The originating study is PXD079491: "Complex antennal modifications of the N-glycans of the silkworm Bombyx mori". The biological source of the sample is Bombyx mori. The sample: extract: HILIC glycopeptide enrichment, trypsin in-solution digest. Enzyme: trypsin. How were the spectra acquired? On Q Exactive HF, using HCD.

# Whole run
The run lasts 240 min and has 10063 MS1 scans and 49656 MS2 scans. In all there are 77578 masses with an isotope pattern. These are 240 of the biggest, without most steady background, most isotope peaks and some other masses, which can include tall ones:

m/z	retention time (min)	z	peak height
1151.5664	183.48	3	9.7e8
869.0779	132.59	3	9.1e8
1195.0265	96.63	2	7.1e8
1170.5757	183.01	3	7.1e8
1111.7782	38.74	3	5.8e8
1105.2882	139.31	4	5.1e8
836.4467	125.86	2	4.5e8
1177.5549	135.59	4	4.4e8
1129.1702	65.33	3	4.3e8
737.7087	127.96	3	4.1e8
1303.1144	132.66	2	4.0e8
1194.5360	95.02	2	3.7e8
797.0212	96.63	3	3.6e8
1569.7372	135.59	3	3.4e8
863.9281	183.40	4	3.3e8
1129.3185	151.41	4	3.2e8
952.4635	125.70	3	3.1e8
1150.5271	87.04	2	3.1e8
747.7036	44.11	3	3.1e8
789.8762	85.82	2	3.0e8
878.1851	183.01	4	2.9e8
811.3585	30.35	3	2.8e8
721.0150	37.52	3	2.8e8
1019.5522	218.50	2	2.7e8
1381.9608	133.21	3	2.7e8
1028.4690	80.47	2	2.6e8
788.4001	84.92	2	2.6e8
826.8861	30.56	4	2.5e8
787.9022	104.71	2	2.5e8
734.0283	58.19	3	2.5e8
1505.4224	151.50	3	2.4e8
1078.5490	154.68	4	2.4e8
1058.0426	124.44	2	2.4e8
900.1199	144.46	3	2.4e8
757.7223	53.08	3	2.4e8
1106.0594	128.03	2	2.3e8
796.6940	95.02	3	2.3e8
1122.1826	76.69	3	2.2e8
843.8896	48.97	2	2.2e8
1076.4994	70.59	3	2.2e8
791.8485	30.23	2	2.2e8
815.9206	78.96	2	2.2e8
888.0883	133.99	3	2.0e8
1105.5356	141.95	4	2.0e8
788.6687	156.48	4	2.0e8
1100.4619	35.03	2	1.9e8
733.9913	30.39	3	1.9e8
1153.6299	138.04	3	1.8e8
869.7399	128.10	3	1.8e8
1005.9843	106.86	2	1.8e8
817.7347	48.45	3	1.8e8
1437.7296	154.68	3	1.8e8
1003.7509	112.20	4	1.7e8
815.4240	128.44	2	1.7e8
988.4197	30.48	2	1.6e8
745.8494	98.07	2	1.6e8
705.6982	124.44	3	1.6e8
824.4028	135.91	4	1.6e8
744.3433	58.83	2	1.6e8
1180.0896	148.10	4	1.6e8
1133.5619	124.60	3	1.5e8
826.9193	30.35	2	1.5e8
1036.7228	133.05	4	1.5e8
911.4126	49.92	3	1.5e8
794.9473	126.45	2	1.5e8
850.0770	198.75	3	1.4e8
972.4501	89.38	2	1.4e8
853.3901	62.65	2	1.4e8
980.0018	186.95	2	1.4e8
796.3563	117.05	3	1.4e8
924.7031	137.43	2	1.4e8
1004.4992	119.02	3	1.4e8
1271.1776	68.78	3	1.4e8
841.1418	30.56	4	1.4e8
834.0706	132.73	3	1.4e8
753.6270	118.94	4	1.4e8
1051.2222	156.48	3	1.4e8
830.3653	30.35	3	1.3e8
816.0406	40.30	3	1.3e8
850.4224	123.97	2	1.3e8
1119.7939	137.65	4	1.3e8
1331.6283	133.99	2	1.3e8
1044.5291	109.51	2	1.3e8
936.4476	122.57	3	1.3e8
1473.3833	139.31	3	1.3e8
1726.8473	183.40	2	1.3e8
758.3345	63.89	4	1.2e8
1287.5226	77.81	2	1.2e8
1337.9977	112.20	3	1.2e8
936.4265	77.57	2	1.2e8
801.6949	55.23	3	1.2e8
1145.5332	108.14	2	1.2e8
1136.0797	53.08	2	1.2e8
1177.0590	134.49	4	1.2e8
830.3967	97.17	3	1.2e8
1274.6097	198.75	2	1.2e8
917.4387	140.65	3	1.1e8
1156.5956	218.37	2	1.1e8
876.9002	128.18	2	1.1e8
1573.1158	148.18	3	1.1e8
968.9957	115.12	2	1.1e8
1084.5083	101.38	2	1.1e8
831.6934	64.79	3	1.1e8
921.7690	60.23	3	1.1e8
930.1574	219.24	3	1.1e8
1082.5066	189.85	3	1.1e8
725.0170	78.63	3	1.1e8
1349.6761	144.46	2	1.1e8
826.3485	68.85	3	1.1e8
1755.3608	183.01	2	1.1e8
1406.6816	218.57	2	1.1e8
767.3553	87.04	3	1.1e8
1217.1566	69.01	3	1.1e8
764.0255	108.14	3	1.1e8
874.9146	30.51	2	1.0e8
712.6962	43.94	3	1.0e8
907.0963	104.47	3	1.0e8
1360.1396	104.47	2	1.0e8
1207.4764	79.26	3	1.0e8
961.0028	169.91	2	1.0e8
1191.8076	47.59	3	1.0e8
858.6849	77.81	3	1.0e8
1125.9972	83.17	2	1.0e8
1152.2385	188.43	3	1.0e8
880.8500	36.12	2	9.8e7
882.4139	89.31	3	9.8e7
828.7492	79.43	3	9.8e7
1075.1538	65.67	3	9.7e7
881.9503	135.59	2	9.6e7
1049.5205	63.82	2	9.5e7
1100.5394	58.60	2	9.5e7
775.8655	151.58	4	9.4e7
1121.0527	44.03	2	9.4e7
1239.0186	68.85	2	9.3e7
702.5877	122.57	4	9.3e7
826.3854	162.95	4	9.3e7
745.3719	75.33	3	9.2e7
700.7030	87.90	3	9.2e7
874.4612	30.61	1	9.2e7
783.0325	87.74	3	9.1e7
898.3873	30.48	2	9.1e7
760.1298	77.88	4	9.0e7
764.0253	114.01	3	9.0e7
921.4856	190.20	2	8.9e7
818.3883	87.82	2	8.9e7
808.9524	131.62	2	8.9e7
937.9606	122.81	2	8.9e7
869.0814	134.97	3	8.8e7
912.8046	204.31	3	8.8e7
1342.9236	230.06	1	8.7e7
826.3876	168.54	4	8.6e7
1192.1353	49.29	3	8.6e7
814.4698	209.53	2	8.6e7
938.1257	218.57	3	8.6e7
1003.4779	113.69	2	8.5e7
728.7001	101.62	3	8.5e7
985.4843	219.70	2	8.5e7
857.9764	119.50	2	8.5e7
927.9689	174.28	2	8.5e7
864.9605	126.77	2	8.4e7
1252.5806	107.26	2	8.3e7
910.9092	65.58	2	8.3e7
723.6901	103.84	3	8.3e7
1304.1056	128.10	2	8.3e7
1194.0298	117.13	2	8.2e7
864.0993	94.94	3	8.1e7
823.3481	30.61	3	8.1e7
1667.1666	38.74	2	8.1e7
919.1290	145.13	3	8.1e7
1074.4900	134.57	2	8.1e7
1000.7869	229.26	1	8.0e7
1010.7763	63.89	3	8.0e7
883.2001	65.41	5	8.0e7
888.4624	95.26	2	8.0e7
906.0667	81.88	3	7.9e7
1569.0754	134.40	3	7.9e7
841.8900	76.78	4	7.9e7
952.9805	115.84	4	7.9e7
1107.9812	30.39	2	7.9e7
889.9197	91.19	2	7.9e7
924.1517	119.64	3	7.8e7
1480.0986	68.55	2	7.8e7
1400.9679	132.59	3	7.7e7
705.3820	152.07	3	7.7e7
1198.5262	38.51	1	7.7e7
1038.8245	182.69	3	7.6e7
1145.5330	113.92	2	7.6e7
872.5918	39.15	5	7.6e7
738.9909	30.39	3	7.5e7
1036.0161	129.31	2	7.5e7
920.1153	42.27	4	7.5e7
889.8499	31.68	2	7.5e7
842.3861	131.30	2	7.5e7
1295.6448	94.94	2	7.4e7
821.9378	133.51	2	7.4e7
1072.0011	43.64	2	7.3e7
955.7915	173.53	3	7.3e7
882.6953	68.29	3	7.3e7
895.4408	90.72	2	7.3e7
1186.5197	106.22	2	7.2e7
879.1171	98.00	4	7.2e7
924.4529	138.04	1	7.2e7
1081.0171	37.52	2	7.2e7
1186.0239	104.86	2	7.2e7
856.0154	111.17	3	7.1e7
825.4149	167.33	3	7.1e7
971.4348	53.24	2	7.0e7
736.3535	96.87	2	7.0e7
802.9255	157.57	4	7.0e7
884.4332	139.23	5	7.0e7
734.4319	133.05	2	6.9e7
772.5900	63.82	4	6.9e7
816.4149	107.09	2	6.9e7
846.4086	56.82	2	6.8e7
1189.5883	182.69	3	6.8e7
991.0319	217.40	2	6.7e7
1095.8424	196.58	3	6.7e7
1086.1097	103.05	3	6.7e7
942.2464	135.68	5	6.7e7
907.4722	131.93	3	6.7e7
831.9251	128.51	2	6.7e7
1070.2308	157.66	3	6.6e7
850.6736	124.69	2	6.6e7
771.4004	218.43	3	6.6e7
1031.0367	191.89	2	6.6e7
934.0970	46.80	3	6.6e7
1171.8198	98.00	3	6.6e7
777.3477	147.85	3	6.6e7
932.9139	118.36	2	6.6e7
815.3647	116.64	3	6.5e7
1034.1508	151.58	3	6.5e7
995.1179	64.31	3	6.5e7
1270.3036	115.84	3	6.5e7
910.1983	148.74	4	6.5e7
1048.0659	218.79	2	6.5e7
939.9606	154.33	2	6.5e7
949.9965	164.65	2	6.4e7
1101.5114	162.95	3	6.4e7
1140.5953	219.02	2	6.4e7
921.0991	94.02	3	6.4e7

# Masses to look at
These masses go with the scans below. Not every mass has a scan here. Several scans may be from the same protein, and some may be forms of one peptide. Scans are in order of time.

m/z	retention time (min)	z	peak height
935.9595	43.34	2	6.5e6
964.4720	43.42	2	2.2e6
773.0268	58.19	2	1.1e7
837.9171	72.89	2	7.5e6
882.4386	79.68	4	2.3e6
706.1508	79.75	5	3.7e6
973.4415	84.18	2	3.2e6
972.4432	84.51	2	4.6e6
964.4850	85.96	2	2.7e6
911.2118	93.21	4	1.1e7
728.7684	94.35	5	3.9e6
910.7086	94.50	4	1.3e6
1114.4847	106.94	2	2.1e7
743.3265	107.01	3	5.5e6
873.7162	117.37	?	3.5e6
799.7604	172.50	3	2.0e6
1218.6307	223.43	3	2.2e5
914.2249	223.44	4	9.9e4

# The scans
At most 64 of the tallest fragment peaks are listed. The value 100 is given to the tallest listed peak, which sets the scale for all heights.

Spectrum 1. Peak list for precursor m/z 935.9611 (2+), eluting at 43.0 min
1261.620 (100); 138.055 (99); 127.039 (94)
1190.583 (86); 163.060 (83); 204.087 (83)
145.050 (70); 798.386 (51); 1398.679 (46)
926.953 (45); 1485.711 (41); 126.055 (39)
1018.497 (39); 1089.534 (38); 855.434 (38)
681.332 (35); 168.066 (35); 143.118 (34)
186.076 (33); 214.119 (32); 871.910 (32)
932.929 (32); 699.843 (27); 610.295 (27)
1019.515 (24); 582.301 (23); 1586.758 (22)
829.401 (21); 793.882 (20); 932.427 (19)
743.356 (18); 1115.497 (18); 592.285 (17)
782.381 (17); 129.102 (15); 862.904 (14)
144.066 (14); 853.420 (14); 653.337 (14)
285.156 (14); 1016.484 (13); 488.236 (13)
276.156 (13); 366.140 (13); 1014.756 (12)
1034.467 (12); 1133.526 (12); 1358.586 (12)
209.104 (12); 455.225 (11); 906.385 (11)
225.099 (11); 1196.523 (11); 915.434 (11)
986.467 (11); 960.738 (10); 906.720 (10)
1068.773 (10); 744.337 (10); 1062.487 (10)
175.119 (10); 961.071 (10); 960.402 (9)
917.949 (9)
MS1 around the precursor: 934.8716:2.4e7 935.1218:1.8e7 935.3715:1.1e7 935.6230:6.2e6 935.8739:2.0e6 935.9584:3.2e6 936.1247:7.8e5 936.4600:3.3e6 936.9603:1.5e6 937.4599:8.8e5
Interpreted peaks:
276.156	y2
488.236	y4
855.434	y8
1018.497	y9
1089.534	y10
1190.583	y11
1261.620	y12
1398.679	y13
699.843	y13^2
1485.711	y14
743.356	y14^2
1586.758	y15
793.882	y15^2
829.401	y16^2
214.119	b3
285.156	b4
610.295	b7
681.332	b8
782.381	b9
853.420	b10
1016.484	b11
798.386	b17^2
862.904	b18^2
129.102	y1-H2O
455.225	b6-H2O
592.285	b7-H2O
582.301	a7
653.337	a8
926.953	p-H2O^2
209.104	int(HA)
225.099	int(SH)
Rank 1: GGVATSHATAYGGPRPDEK
How sure: very strong
Not ruled out: none
Protein: Cuticle protein (101746215, A0A8R1WLL5)

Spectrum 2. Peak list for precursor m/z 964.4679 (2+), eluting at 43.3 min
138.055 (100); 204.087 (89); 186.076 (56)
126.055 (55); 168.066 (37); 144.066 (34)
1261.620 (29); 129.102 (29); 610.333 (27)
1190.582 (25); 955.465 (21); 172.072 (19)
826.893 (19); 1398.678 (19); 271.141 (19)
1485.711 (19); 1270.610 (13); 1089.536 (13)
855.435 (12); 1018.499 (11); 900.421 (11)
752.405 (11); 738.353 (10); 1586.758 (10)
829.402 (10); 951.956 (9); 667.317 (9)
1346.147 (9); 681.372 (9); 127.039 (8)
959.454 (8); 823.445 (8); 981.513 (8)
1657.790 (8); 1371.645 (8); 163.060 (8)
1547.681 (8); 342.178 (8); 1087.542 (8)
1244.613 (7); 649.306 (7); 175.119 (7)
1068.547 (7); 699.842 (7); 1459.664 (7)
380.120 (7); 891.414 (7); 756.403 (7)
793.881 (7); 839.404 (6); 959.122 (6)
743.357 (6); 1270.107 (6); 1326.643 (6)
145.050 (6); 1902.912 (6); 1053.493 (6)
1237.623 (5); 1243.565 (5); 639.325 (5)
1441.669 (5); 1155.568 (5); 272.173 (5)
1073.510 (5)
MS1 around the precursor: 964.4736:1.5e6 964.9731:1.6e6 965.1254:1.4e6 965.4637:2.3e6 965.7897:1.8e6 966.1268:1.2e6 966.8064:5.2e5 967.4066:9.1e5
Interpreted peaks:
855.435	y8
1018.499	y9
1089.536	y10
1190.582	y11
1261.620	y12
1398.678	y13
699.842	y13^2
1485.711	y14
743.357	y14^2
1586.758	y15
793.881	y15^2
1657.790	y16
829.402	y16^2
172.072	b2
271.141	b3
342.178	b4
667.317	b7
738.353	b8
839.404	b9
1073.510	b11
826.893	b17^2
891.414	b18^2
129.102	y1-H2O
649.306	b7-H2O
639.325	a7
955.465	p-H2O^2
Rank 1: [Carbamidomethyl]-GGVATSHATAYGGPRPDEK
How sure: weak
Not ruled out: none
Protein: Cuticle protein (101746215, A0A8R1WLL5), if the peptide is right

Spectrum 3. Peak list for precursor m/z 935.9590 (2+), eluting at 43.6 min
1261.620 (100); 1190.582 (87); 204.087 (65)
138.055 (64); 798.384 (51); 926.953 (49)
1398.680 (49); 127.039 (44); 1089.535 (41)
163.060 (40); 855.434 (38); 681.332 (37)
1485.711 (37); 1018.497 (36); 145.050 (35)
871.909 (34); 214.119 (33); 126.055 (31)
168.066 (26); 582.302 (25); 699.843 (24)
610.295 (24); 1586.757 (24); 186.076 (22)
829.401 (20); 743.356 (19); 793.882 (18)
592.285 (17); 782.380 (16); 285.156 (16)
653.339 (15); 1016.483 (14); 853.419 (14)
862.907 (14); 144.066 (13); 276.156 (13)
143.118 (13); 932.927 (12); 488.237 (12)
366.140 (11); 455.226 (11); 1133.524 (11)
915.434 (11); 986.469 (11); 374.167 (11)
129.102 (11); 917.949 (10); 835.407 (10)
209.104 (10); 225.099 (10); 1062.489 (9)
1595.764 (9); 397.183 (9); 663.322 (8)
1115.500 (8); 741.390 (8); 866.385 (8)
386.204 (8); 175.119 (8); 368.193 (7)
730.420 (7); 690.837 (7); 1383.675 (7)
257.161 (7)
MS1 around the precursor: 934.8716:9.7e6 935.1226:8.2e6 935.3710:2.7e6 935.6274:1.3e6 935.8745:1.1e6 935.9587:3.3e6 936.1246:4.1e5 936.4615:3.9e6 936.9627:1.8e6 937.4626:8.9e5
Same precursor as scan 1. Shared peaks include scan 1's y12, y13, y13^2, y14, y14^2, y15, y15^2 and y16^2.
Interpreted peaks:
276.156	y2
488.237	y4
741.390	y6
855.434	y8
1018.497	y9
1089.535	y10
1190.582	y11
1261.620	y12
1398.680	y13
699.843	y13^2
1485.711	y14
743.356	y14^2
1586.757	y15
793.882	y15^2
829.401	y16^2
214.119	b3
285.156	b4
386.204	b5
610.295	b7
681.332	b8
782.380	b9
853.419	b10
1016.483	b11
1383.675	b15
1595.764	b17
798.384	b17^2
862.907	b18^2
129.102	y1-H2O
690.837	y13-H2O^2
368.193	b5-H2O
455.226	b6-H2O
592.285	b7-H2O
663.322	b8-H2O
835.407	b10-H2O
257.161	a4
582.302	a7
653.339	a8
926.953	p-H2O^2
209.104	int(HA)
225.099	int(SH)
397.183	int(ATSH)
Rank 1: GGVATSHATAYGGPRPDEK
How sure: very strong
Not ruled out: none
Protein: Cuticle protein (101746215, A0A8R1WLL5)

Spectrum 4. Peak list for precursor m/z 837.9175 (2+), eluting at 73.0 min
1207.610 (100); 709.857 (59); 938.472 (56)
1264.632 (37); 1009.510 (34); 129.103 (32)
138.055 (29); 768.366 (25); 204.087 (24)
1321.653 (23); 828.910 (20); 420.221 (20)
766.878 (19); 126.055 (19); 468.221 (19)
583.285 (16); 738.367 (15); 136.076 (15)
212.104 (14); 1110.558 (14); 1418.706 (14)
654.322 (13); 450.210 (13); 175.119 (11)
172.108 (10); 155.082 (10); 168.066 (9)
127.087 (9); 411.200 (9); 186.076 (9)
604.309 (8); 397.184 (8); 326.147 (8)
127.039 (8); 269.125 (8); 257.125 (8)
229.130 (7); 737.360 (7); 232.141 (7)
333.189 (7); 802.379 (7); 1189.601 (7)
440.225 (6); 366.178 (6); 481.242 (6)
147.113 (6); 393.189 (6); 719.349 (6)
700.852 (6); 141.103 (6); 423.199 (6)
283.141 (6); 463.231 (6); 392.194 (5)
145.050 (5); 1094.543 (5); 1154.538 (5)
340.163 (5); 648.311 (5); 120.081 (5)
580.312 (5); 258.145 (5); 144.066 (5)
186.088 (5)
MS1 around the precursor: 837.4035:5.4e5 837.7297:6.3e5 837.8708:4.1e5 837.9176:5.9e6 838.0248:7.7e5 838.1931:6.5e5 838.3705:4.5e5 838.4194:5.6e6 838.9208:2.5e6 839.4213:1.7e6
Interpreted peaks:
175.119	y1
232.141	y2
333.189	y3
420.221	y4
583.285	y5
654.322	y6
768.366	y7
938.472	y9
1009.510	y10
1110.558	y11
1207.610	y12
604.309	y12^2
1264.632	y13
1321.653	y14
1418.706	y15
709.857	y15^2
738.367	y16^2
766.878	y17^2
257.125	b4
411.200	b6
468.221	b7
737.360	b10
1189.601	y12-H2O
700.852	y15-H2O^2
393.189	b6-H2O
450.210	b7-H2O
648.311	b9-H2O
719.349	b10-H2O
172.108	a3
229.130	a4
440.225	a7
828.910	p-H2O^2
127.087	int(GP-CO)
155.082	int(GP)
186.088	int(AN)
212.104	int(GGP)
269.125	int(GGPG)
283.141	int(AGGP)
481.242	int(PGGPTA)
136.076	immonium Y
Rank 1: AAGGPGGPTAVANAYSTGR
How sure: very strong
Not ruled out: none
Protein: Cuticle protein (101746215, A0A8R1WLL5)

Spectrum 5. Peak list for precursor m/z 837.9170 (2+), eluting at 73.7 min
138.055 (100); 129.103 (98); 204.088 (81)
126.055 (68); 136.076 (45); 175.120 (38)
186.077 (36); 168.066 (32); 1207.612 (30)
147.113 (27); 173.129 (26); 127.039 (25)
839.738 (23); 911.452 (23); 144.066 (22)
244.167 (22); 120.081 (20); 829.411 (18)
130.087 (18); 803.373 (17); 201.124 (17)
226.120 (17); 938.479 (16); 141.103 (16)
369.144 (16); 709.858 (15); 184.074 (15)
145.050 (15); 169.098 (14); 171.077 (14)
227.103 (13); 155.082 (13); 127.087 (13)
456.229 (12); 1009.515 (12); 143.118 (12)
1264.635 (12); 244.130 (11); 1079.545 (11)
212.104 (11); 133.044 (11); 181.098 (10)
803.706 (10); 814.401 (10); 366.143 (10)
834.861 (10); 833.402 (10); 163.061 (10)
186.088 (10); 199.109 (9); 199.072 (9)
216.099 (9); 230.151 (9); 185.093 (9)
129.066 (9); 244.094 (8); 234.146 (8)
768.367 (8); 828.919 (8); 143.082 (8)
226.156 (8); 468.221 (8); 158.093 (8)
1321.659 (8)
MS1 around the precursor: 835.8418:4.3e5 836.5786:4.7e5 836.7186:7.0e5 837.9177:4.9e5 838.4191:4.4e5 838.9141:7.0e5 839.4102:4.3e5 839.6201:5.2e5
Same precursor as scan 4. Recurring here: scan 4's y1, y7, y9, y10, y12, y13, y14 and y15^2.
Interpreted peaks:
175.120	y1
768.367	y7
938.479	y9
1009.515	y10
1207.612	y12
1264.635	y13
1321.659	y14
709.858	y15^2
143.082	b2
468.221	b7
158.093	y1-NH3
828.919	p-H2O^2
829.411	p-NH3^2
136.076	immonium Y
Rank 1: AAGGPGGPTAVANAYSTGR
How sure: very strong
Not ruled out: none
Protein: Cuticle protein (101746215, A0A8R1WLL5)

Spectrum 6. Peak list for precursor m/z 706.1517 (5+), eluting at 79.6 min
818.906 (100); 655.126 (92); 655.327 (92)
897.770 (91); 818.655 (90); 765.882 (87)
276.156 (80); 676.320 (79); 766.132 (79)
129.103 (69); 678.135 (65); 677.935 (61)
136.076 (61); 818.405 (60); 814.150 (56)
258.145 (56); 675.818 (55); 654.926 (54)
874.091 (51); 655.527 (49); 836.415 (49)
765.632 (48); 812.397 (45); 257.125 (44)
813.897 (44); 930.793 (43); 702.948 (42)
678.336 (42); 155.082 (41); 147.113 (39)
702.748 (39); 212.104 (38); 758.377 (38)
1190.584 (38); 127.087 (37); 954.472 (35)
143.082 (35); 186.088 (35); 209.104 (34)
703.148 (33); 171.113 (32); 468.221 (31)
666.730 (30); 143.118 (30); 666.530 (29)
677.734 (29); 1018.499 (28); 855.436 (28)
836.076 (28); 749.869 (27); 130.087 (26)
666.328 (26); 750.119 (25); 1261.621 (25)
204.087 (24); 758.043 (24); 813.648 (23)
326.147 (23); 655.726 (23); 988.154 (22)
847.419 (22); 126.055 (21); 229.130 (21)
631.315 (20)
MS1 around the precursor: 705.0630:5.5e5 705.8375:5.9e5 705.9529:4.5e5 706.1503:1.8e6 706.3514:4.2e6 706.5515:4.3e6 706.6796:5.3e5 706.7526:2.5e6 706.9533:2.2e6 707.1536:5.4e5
Relative to scan 1, the neutral mass is about 1655.81 Da heavier. Recurring here: scan 1's y2, y8, y9, y11 and y12.
Interpreted peaks:
147.113	y1
276.156	y2
855.436	y8
1018.499	y9
1190.584	y11
1261.621	y12
631.315	y12^2
758.043	y23^3
812.397	y24^3
836.076	y25^3
874.091	y26^3
897.770	y27^3
930.793	y28^3
954.472	y29^3
988.154	y30^3
677.734	y36^5
143.082	b2
257.125	b4
468.221	b7
666.328	b9
129.103	y1-H2O
130.087	y1-NH3
258.145	y2-H2O
229.130	a4
702.748	p-NH3^5
186.088	int(AGG)
212.104	int(GGP)
326.147	int(TSH)
136.076	immonium Y
677.935	y36^5+i
678.135	y36^5+2i
678.336	y36^5+3i
702.948	p-NH3^5+i
703.148	p-NH3^5+2i
758.377	y23^3+i
836.415	y25^3+i
Rank 1: AAGGPGGPTAVANAYSTGRGGVATSHATAYGGPRPDEK
How sure: strong
Not ruled out: none
Protein: Cuticle protein (101746215, A0A8R1WLL5)

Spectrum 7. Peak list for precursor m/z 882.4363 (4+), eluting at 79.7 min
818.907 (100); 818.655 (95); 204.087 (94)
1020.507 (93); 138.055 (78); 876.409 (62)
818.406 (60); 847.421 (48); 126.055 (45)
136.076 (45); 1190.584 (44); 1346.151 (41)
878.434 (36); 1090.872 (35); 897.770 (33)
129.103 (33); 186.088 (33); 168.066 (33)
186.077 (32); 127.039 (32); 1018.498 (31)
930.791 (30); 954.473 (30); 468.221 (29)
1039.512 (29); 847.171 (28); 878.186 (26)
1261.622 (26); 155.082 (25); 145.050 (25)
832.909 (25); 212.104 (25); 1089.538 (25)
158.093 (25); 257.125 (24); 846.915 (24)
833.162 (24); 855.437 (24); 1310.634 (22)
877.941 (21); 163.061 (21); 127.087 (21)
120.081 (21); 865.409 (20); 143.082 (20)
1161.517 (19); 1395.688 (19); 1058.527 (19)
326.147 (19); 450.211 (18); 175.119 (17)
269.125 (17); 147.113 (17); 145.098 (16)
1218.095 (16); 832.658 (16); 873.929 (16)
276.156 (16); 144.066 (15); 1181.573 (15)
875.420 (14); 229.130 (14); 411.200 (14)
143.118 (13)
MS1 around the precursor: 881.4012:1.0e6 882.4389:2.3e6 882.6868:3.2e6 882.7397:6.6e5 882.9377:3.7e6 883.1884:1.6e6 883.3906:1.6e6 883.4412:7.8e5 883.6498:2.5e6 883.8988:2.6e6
The same neutral mass as scan 6, in a different charge state and at about the same time. Shared peaks include that scan's y2, y8, y9, y11, y12, y27^3, y28^3 and y29^3.
Interpreted peaks:
147.113	y1
276.156	y2
855.437	y8
1018.498	y9
1089.538	y10
1190.584	y11
1261.622	y12
1218.095	y24^2
1310.634	y26^2
1346.151	y27^2
897.770	y27^3
1395.688	y28^2
930.791	y28^3
954.473	y29^3
1020.507	y31^3
1039.512	y32^3
1058.527	y33^3
1090.872	y34^3
832.658	y35^4
846.915	y36^4
143.082	b2
257.125	b4
411.200	b6
468.221	b7
129.103	y1-H2O
450.211	b7-H2O
229.130	a4
878.186	p-NH3^4
127.087	int(GP-CO)
155.082	int(GP)
158.093	int(AN-CO)
186.088	int(AN)
212.104	int(GGP)
269.125	int(GGPG)
326.147	int(TSH)
136.076	immonium Y
832.909	y35^4+i
833.162	y35^4+2i
847.171	y36^4+i
847.421	y36^4+2i
878.434	p-NH3^4+i
Rank 1: AAGGPGGPTAVANAYSTGRGGVATSHATAYGGPRPDEK
How sure: strong
Not ruled out: none
Protein: Cuticle protein (101746215, A0A8R1WLL5)

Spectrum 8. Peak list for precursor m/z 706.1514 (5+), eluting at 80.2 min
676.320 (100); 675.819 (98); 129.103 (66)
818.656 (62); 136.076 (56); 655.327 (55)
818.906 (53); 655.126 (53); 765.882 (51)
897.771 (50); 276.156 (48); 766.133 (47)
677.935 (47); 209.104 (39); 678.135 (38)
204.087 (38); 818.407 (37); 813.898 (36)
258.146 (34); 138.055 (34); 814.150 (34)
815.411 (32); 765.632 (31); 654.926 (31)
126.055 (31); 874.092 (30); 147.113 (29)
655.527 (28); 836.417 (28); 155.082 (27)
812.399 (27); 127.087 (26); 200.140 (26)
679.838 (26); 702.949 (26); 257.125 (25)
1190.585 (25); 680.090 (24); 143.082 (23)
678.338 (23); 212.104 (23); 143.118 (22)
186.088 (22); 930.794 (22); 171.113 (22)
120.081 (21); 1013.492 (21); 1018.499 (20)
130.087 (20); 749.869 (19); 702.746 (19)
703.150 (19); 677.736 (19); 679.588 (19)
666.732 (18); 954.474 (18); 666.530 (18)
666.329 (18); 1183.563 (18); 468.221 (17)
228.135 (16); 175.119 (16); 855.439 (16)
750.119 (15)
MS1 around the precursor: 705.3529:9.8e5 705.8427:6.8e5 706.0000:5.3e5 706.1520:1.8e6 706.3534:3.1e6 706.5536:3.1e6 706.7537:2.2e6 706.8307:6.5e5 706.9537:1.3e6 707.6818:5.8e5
The same precursor as scan 6. Recurring here: scan 6's y9, y11, y24^3, y26^3, y27^3, y28^3, y29^3 and y36^5.
Interpreted peaks:
147.113	y1
276.156	y2
855.439	y8
1018.499	y9
1190.585	y11
812.399	y24^3
874.092	y26^3
897.771	y27^3
930.794	y28^3
954.474	y29^3
677.736	y36^5
143.082	b2
257.125	b4
468.221	b7
666.329	b9
129.103	y1-H2O
130.087	y1-NH3
258.146	y2-H2O
702.746	p-NH3^5
186.088	int(AGG)
212.104	int(GGP)
228.135	int(GVA)
136.076	immonium Y
677.935	y36^5+i
678.135	y36^5+2i
678.338	y36^5+3i
702.949	p-NH3^5+i
703.150	p-NH3^5+2i
Rank 1: AAGGPGGPTAVANAYSTGRGGVATSHATAYGGPRPDEK
How sure: strong
Not ruled out: none
Protein: Cuticle protein (101746215, A0A8R1WLL5)

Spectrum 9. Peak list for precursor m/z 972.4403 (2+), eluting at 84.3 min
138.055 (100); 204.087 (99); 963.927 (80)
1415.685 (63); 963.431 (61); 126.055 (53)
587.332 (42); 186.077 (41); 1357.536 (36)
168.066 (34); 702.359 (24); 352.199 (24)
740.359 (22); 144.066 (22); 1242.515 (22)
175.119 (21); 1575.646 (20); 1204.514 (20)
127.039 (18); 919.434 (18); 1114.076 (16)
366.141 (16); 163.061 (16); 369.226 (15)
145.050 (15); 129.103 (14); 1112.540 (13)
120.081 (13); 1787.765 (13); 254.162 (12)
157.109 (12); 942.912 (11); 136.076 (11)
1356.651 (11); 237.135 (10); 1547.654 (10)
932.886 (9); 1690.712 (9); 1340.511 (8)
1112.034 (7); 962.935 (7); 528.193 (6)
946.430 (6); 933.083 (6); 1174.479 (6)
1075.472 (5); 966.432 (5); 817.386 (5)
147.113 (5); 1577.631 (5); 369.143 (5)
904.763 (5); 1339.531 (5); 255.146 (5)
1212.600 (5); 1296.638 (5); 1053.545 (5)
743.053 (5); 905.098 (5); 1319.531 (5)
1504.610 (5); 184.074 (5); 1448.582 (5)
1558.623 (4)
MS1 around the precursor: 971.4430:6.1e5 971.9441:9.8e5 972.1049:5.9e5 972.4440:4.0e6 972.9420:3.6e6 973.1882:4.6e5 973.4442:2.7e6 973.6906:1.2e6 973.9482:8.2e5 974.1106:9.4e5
Interpreted peaks:
175.119	y1
369.226	y3
587.332	y5
702.359	y6
817.386	y7
946.430	y8
1075.472	y9
1204.514	y10
1319.531	y11
1448.582	y12
1577.631	y13
1690.712	y14
1787.765	y15
254.162	b2
740.359	b6
1242.515	b10
1357.536	b11
1504.610	b12
1575.646	b13
157.109	y1-H2O
255.146	y2-NH3
352.199	y3-NH3
237.135	b2-NH3
1339.531	b11-H2O
1340.511	b11-NH3
1558.623	b13-NH3
1547.654	a13
963.431	p-H2O^2
963.927	p-NH3^2
120.081	immonium F
Rank 1: RPLEEDEEEDDFAPPR
How sure: very strong
Not ruled out: none
Protein: Cuticle protein (101746215, A0A8R1WLL5)

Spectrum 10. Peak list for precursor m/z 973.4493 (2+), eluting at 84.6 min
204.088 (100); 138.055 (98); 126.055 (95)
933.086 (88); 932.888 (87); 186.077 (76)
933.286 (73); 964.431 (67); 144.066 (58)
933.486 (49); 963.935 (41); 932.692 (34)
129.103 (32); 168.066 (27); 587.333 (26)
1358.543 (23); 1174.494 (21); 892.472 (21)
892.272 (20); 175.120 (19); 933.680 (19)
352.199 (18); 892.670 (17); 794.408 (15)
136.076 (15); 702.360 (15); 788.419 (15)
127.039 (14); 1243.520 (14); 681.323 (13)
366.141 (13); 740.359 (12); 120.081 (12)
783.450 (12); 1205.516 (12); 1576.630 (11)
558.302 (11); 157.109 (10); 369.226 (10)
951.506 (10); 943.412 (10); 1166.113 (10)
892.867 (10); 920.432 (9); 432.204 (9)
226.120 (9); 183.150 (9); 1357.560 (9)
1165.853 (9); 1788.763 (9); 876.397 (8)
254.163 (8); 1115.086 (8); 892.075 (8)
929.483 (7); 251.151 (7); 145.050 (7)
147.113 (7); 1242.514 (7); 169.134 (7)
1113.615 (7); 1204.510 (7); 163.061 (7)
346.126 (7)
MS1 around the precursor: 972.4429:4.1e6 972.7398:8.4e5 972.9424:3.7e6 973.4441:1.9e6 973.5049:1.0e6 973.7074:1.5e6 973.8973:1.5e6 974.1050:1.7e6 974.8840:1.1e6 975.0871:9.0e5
Interpreted peaks:
175.120	y1
369.226	y3
587.333	y5
702.360	y6
1204.510	y10
254.163	b2
740.359	b6
1242.514	b10
157.109	y1-H2O
352.199	y3-NH3
120.081	immonium F
1205.516	y10+i
1243.520	b10+i
Rank 1: RPLEEDEEEDDFAPPR isolated at M+2
How sure: strong
Not ruled out: none
Protein: Cuticle protein (101746215, A0A8R1WLL5)

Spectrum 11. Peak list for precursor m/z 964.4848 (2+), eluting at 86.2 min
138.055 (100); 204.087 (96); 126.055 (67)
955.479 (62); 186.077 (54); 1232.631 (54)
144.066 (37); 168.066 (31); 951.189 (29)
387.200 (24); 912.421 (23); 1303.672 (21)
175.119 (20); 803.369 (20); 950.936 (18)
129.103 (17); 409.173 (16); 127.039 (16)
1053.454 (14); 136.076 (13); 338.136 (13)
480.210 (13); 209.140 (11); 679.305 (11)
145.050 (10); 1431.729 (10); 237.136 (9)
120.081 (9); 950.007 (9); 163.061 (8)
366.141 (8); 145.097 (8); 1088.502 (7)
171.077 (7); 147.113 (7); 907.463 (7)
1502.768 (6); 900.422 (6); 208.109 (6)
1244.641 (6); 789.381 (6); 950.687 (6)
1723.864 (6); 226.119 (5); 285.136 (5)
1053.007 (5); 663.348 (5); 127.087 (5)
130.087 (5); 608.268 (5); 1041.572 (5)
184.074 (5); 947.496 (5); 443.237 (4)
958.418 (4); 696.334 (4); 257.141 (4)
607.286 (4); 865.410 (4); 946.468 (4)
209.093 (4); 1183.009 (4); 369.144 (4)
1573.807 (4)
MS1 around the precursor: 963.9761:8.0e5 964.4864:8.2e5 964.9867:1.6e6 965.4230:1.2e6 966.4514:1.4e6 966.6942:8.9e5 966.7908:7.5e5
Interpreted peaks:
175.119	y1
387.200	y3
663.348	y5
947.496	y8
1232.631	y11
1303.672	y12
1431.729	y13
1502.768	y14
1573.807	y15
226.119	b2
696.334	b7
208.109	b2-H2O
209.093	b2-NH3
338.136	b3-NH3
409.173	b4-NH3
480.210	b5-NH3
607.286	b6-H2O
608.268	b6-NH3
679.305	b7-NH3
955.479	p-H2O^2
136.076	immonium Y
Rank 1: QPEAAQAPSTGQVYIPDR
How sure: very strong
Not ruled out: none
Protein: Cuticle protein (101746215, A0A8R1WLL5)

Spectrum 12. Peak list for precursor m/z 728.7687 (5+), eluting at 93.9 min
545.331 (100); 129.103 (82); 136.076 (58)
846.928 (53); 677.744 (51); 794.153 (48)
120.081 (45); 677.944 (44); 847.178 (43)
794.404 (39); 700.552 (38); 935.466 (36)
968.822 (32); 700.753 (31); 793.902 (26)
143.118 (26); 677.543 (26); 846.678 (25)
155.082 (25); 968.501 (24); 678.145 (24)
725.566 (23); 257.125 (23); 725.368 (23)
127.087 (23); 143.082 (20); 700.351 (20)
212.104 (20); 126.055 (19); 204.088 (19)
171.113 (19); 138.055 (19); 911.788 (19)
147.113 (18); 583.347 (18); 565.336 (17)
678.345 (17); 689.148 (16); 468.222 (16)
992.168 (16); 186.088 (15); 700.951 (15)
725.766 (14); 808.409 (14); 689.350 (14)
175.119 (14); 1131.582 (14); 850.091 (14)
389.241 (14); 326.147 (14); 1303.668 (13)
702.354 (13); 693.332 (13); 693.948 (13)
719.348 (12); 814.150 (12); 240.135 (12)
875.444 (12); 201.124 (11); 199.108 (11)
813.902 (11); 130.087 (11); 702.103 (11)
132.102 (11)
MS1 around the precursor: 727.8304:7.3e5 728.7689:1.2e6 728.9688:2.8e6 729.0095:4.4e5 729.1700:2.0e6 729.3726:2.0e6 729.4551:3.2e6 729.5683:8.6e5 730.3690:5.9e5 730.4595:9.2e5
Against scan 6, the neutral mass is about 113.09 Da heavier. Recurring here: that scan's b2, b4 and b7. Moved by the same mass, divided by the ion's charge: that scan's y2 to 389.241 (y3 here), y9 to 1131.582 (y10 here), y11 to 1303.668 (y12 here), y24^3 to 850.091 (y25^3 here), y26^3 to 911.788 (y27^3 here).
Interpreted peaks:
132.102	y1
389.241	y3
1131.582	y10
1303.668	y12
850.091	y25^3
911.788	y27^3
992.168	y30^3
700.351	y37^5
143.082	b2
257.125	b4
468.222	b7
935.466	b22^2
719.348	b10-H2O
725.368	p-NH3^5
186.088	int(AGG)
212.104	int(GGP)
326.147	int(TSH)
136.076	immonium Y
700.552	y37^5+i
700.753	y37^5+2i
700.951	y37^5+3i
725.566	p-NH3^5+i
725.766	p-NH3^5+2i
Rank 1: AAGGPGGPTAVANAYSTGRGGVATSHATAYGGPRPDEKL
How sure: strong
Not ruled out: none
Protein: Cuticle protein (101746215, A0A8R1WLL5)

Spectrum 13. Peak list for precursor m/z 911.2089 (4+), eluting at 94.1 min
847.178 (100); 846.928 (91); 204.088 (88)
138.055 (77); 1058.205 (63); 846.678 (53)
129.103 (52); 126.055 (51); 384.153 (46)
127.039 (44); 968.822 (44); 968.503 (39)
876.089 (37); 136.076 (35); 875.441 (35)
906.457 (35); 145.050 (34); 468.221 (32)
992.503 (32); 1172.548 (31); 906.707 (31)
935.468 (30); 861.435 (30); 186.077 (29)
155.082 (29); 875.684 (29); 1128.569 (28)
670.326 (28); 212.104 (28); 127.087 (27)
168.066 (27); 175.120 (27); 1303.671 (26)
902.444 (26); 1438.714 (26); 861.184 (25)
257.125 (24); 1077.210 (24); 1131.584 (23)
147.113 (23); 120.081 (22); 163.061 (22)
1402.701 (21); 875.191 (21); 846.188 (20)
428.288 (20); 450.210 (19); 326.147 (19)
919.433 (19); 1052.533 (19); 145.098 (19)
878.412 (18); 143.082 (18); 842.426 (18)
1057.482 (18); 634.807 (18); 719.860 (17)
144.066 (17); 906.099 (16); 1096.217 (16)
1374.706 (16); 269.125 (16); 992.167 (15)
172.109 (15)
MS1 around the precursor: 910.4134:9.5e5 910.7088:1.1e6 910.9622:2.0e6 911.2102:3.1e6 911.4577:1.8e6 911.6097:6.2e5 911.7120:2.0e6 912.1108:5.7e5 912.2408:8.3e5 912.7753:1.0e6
Interpreted peaks:
1131.584	y10
1303.671	y12
1374.706	y13
992.503	y20^2
1402.701	y28^2
992.167	y30^3
1058.205	y32^3
1077.210	y33^3
1096.217	y34^3
1128.569	y35^3
875.191	y37^4
143.082	b2
257.125	b4
468.221	b7
935.468	b22^2
450.210	b7-H2O
172.109	a3
906.457	p-NH3^4
212.104	int(GGP)
269.125	int(GGPG)
326.147	int(TSH)
136.076	immonium Y
875.441	y37^4+i
875.684	y37^4+2i
906.707	p-NH3^4+i
Rank 1: AAGGPGGPTAVANAYSTGRGGVATSHATAYGGPRPDEKL isolated at M+2
How sure: moderate
Not ruled out: AAGGPGGPTAVAN[Deamidated]AYSTGRGGVATSHATAYGGPRPDEKL isolated at M+1 [very weak]
Protein: Cuticle protein (101746215, A0A8R1WLL5)

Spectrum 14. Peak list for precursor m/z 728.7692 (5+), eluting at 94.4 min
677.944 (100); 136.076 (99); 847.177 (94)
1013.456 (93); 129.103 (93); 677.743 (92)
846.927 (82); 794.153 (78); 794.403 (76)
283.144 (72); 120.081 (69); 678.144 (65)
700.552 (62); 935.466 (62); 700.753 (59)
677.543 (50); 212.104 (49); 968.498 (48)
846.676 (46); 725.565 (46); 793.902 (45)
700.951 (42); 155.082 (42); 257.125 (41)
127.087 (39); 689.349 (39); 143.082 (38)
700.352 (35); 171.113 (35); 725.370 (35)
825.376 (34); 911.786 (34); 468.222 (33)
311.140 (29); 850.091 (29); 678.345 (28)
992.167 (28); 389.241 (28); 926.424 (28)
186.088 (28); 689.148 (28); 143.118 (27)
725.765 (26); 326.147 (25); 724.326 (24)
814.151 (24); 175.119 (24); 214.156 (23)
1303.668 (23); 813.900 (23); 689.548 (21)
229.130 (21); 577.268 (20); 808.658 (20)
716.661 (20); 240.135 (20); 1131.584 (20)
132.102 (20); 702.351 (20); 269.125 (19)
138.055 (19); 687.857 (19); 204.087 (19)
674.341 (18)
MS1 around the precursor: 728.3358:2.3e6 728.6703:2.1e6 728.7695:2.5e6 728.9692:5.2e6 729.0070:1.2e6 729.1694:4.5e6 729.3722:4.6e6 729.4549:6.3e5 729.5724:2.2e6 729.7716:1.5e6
Same precursor as scan 12. Shared peaks include that scan's y1, y3, y10, y12, y25^3, y27^3, y30^3 and y37^5.
Interpreted peaks:
132.102	y1
389.241	y3
1131.584	y10
1303.668	y12
687.857	y13^2
850.091	y25^3
911.786	y27^3
992.167	y30^3
700.352	y37^5
143.082	b2
257.125	b4
468.222	b7
935.466	b22^2
229.130	a4
186.088	int(AGG)
212.104	int(GGP)
269.125	int(GGPG)
326.147	int(TSH)
136.076	immonium Y
700.552	y37^5+i
700.753	y37^5+2i
700.951	y37^5+3i
Rank 1: AAGGPGGPTAVANAYSTGRGGVATSHATAYGGPRPDEKL
How sure: strong
Not ruled out: none
Protein: Cuticle protein (101746215, A0A8R1WLL5)
Probably co-isolated: FYSTEDVQTVSTTQEEYR [z=3] - y1 175.119, b2 311.140, y5 724.326, y6 825.376, y7 926.424, y8 1013.456

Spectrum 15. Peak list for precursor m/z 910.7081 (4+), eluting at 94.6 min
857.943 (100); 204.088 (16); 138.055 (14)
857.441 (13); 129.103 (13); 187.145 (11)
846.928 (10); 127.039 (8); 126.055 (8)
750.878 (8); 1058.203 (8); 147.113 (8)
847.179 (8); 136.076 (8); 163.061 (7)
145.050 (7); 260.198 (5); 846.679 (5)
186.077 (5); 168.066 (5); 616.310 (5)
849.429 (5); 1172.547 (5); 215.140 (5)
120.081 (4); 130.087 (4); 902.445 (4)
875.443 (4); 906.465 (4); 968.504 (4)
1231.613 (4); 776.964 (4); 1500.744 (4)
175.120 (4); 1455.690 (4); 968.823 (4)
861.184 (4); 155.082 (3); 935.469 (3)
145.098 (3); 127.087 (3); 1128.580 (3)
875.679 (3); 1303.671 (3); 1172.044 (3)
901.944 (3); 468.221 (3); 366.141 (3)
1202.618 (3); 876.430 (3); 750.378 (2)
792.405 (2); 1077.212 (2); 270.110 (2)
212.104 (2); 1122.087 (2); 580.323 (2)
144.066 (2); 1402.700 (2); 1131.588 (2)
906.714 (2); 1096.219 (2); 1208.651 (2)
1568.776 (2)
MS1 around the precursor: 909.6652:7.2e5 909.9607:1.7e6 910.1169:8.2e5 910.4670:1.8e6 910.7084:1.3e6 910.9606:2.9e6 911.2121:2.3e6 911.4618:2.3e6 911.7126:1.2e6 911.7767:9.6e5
Same neutral mass as scan 12, in a different charge state. Recurring here: scan 12's b7, b22^2, y10 and y12.
Interpreted peaks:
260.198	y2
1131.588	y10
1202.618	y11
1303.671	y12
1402.700	y28^2
1058.203	y32^3
1077.212	y33^3
1096.219	y34^3
1128.580	y35^3
468.221	b7
935.469	b22^2
1568.776	b35^2
136.076	immonium Y
Rank 1: AAGGPGGPTAVANAYSTGRGGVATSHATAYGGPRPDEKL
How sure: strong
Not ruled out: none
Protein: Cuticle protein (101746215, A0A8R1WLL5)

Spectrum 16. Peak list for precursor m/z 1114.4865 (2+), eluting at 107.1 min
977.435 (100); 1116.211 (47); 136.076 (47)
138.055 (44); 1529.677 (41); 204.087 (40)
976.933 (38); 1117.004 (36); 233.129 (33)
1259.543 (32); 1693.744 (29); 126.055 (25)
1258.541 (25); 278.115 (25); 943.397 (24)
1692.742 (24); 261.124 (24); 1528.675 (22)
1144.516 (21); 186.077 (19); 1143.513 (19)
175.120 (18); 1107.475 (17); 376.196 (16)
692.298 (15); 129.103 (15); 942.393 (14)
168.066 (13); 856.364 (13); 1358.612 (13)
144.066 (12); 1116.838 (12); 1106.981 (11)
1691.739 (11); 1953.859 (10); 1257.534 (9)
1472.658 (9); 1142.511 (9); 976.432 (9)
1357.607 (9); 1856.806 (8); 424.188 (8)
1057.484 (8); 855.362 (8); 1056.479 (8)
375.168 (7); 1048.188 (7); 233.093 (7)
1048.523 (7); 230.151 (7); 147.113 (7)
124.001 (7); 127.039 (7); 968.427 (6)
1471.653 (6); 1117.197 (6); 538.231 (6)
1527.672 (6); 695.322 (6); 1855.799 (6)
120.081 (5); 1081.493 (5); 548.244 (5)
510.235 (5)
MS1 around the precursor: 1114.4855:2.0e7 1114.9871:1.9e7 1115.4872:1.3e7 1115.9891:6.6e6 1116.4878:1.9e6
Interpreted peaks:
175.120	y1
376.196	y3
548.244	y5
692.298	y7
855.362	y8
942.393	y9
1142.511	y11
1257.534	y12
1527.672	y15
278.115	b2
375.168	b3
538.231	b4
510.235	a4
136.076	immonium Y
Rank 1: YNPYYGNVDSLSYGSGDSNR
How sure: very strong
Not ruled out: none
Protein: Cuticle protein (101746215, A0A8R1WLL5)

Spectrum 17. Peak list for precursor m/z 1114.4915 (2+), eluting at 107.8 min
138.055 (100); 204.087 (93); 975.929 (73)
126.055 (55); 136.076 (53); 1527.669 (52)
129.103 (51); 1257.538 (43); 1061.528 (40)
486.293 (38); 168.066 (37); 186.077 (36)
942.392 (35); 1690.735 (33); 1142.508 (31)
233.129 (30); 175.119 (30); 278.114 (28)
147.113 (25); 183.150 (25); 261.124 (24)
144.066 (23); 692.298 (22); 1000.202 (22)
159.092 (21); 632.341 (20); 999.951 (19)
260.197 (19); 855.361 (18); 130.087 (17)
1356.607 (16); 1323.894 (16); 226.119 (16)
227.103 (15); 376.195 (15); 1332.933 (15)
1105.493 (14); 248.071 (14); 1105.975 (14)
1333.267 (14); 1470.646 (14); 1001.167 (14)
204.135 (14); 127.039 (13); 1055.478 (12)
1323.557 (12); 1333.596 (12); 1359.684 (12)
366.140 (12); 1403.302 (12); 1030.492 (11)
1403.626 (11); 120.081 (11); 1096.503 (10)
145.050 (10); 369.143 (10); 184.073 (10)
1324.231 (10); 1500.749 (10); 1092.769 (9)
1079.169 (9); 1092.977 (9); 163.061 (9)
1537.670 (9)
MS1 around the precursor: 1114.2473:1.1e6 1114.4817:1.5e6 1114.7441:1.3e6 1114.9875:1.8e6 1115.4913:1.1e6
Same precursor as scan 16. Recurring here: scan 16's y1, y3, y7, y8, y9, y11, y12 and y15.
Interpreted peaks:
175.119	y1
376.195	y3
692.298	y7
855.361	y8
942.392	y9
1055.478	y10
1142.508	y11
1257.538	y12
1356.607	y13
1470.646	y14
1527.669	y15
1690.735	y16
975.929	y18^2
278.114	b2
1105.975	p-NH3^2
136.076	immonium Y
Rank 1: YNPYYGNVDSLSYGSGDSNR
How sure: very strong
Not ruled out: none
Protein: Cuticle protein (101746215, A0A8R1WLL5)

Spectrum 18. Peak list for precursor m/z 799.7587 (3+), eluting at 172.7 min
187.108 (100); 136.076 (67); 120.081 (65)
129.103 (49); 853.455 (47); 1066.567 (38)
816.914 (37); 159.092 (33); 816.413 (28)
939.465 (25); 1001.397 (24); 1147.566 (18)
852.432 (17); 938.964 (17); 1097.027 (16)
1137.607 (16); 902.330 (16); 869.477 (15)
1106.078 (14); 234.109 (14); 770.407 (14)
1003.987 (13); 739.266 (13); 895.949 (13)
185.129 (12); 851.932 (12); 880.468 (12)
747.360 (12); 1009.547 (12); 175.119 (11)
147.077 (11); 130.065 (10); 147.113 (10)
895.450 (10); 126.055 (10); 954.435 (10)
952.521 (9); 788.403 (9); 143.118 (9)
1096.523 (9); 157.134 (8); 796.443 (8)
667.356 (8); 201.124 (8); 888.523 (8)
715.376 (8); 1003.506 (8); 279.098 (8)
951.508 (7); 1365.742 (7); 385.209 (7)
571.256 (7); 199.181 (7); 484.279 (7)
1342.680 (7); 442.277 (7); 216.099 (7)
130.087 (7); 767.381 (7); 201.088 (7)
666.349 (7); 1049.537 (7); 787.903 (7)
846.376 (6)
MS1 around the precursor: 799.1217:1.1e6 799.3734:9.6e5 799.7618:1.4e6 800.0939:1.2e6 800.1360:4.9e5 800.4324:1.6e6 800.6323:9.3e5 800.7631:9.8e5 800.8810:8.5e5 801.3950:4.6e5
Interpreted peaks:
187.108	y2
853.455	y8
952.521	y9
1009.547	y10
1066.567	y11
1137.607	y12
185.129	b2
385.209	b4
484.279	b5
770.407	b8
869.477	b9
1147.566	b11
1049.537	b21^2
1106.078	b22^2
157.134	a2
136.076	immonium Y
Rank 1: LAAEVSQAVYDLAGGVGNRPELPA
How sure: very strong
Not ruled out: none
Protein: Phosphoacetylglucosamine mutase (pgm, A0A1C9CW41)

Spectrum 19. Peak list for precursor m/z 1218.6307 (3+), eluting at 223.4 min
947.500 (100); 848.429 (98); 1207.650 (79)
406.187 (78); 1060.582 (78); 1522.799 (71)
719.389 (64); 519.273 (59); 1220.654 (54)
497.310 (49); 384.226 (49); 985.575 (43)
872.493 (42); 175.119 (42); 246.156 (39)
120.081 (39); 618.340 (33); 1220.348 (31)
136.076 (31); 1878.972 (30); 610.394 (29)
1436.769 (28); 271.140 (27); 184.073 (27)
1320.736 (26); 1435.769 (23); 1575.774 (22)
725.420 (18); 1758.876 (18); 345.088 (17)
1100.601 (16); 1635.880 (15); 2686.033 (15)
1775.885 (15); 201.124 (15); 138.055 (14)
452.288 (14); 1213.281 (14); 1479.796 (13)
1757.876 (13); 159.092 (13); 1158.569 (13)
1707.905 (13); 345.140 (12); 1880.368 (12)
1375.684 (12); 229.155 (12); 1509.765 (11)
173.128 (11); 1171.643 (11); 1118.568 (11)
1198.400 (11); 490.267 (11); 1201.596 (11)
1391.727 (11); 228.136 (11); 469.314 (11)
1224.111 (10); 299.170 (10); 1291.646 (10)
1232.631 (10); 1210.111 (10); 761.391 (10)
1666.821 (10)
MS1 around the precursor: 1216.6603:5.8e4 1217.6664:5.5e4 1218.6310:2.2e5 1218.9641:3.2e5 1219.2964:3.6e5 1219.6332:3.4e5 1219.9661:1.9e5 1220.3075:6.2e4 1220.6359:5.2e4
Interpreted peaks:
175.119	y1
246.156	y2
406.187	y3
519.273	y4
618.340	y5
719.389	y6
848.429	y7
947.500	y8
1060.582	y9
1207.650	y10
1320.736	y11
1435.769	y12
1522.799	y13
1635.880	y14
1878.972	y17
271.140	b3
384.226	b4
497.310	b5
610.394	b6
725.420	b7
872.493	b8
985.575	b9
1100.601	b10
1575.774	b14
1775.885	b16
1757.876	b16-H2O
1758.876	b16-NH3
469.314	a5
173.128	int(TV-CO)
201.124	int(TV)
345.140	int(TNE)
120.081	immonium F
1436.769	y12+i
Rank 1: AAQLLLDFIDMTNETVGDAISDLFLVETVLC[Carbamidomethyl]AR
How sure: very strong
Not ruled out: none
Protein: Phosphoacetylglucosamine mutase (pgm, A0A1C9CW41)

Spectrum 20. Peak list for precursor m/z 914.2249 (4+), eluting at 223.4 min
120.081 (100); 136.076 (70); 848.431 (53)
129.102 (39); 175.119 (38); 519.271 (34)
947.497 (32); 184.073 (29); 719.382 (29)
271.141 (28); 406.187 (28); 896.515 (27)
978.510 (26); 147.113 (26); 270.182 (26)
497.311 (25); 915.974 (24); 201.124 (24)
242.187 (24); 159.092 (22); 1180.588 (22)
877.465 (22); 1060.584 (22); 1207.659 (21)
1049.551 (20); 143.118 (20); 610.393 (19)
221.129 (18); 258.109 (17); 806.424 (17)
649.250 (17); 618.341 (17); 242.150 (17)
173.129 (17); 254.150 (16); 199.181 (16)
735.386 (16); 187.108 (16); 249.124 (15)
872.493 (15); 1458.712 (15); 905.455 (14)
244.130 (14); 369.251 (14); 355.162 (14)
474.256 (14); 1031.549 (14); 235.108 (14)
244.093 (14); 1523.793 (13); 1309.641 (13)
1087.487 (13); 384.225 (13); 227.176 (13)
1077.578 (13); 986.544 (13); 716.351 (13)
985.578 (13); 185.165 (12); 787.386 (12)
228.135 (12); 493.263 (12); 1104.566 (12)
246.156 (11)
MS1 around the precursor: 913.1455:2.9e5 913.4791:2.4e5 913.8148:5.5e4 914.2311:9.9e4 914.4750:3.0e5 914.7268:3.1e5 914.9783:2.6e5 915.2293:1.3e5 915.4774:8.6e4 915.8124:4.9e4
The same neutral mass as scan 19, at another charge and at about the same time. The peaks in common include scan 19's y3, y4, y5, y6, y7, y8, y9 and y10.
Interpreted peaks:
175.119	y1
246.156	y2
406.187	y3
519.271	y4
618.341	y5
719.382	y6
848.431	y7
947.497	y8
474.256	y8^2
1060.584	y9
1207.659	y10
1104.566	y20^2
271.141	b3
384.225	b4
497.311	b5
610.393	b6
872.493	b8
985.578	b9
244.093	int(GDA)
120.081	immonium F
Rank 1: AAQLLLDFIDMTNETVGDAISDLFLVETVLC[Carbamidomethyl]AR
How sure: very strong
Not ruled out: none
Protein: Phosphoacetylglucosamine mutase (pgm, A0A1C9CW41)

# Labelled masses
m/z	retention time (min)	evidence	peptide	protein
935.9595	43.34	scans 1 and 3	GGVATSHATAYGGPRPDEK	Cuticle protein (A0A8R1WLL5)
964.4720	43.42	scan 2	[Carbamidomethyl]-GGVATSHATAYGGPRPDEK (only a guess)	Cuticle protein (A0A8R1WLL5), if the peptide is right
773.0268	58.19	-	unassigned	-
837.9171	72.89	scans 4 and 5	AAGGPGGPTAVANAYSTGR	Cuticle protein (A0A8R1WLL5)
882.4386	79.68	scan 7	AAGGPGGPTAVANAYSTGRGGVATSHATAYGGPRPDEK	Cuticle protein (A0A8R1WLL5)
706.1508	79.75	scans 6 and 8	AAGGPGGPTAVANAYSTGRGGVATSHATAYGGPRPDEK	Cuticle protein (A0A8R1WLL5)
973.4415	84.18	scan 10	RPLEEDEEEDDFAPPR isolated at M+2	Cuticle protein (A0A8R1WLL5)
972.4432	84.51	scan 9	RPLEEDEEEDDFAPPR	Cuticle protein (A0A8R1WLL5)
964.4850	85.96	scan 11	QPEAAQAPSTGQVYIPDR	Cuticle protein (A0A8R1WLL5)
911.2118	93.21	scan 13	AAGGPGGPTAVANAYSTGRGGVATSHATAYGGPRPDEKL isolated at M+2 (uncertain)	Cuticle protein (A0A8R1WLL5)
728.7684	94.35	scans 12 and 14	AAGGPGGPTAVANAYSTGRGGVATSHATAYGGPRPDEKL	Cuticle protein (A0A8R1WLL5)
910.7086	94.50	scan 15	AAGGPGGPTAVANAYSTGRGGVATSHATAYGGPRPDEKL	Cuticle protein (A0A8R1WLL5)
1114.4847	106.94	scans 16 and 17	YNPYYGNVDSLSYGSGDSNR	Cuticle protein (A0A8R1WLL5)
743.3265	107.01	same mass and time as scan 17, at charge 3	YNPYYGNVDSLSYGSGDSNR	Cuticle protein (A0A8R1WLL5)
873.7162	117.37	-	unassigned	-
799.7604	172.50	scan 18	LAAEVSQAVYDLAGGVGNRPELPA	pgm
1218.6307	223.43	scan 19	AAQLLLDFIDMTNETVGDAISDLFLVETVLC[Carbamidomethyl]AR	pgm
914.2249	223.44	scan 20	AAQLLLDFIDMTNETVGDAISDLFLVETVLC[Carbamidomethyl]AR	pgm

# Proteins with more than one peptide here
- Scans 1, 3, 4, 5, 6, 7, 8, 9, 10, 11, 12, 13, 14, 15, 16 and 17: 7 peptides of Cuticle protein (101746215, A0A8R1WLL5). These scans cover residues 21-40, 69-86, 178-193 and 210-248 of its 248 residues. Scan 2 may belong here too.
- Scans 18, 19 and 20: 2 peptides of Phosphoacetylglucosamine mutase (pgm, A0A1C9CW41). These scans cover residues 407-439 and 525-548 of its 548 residues.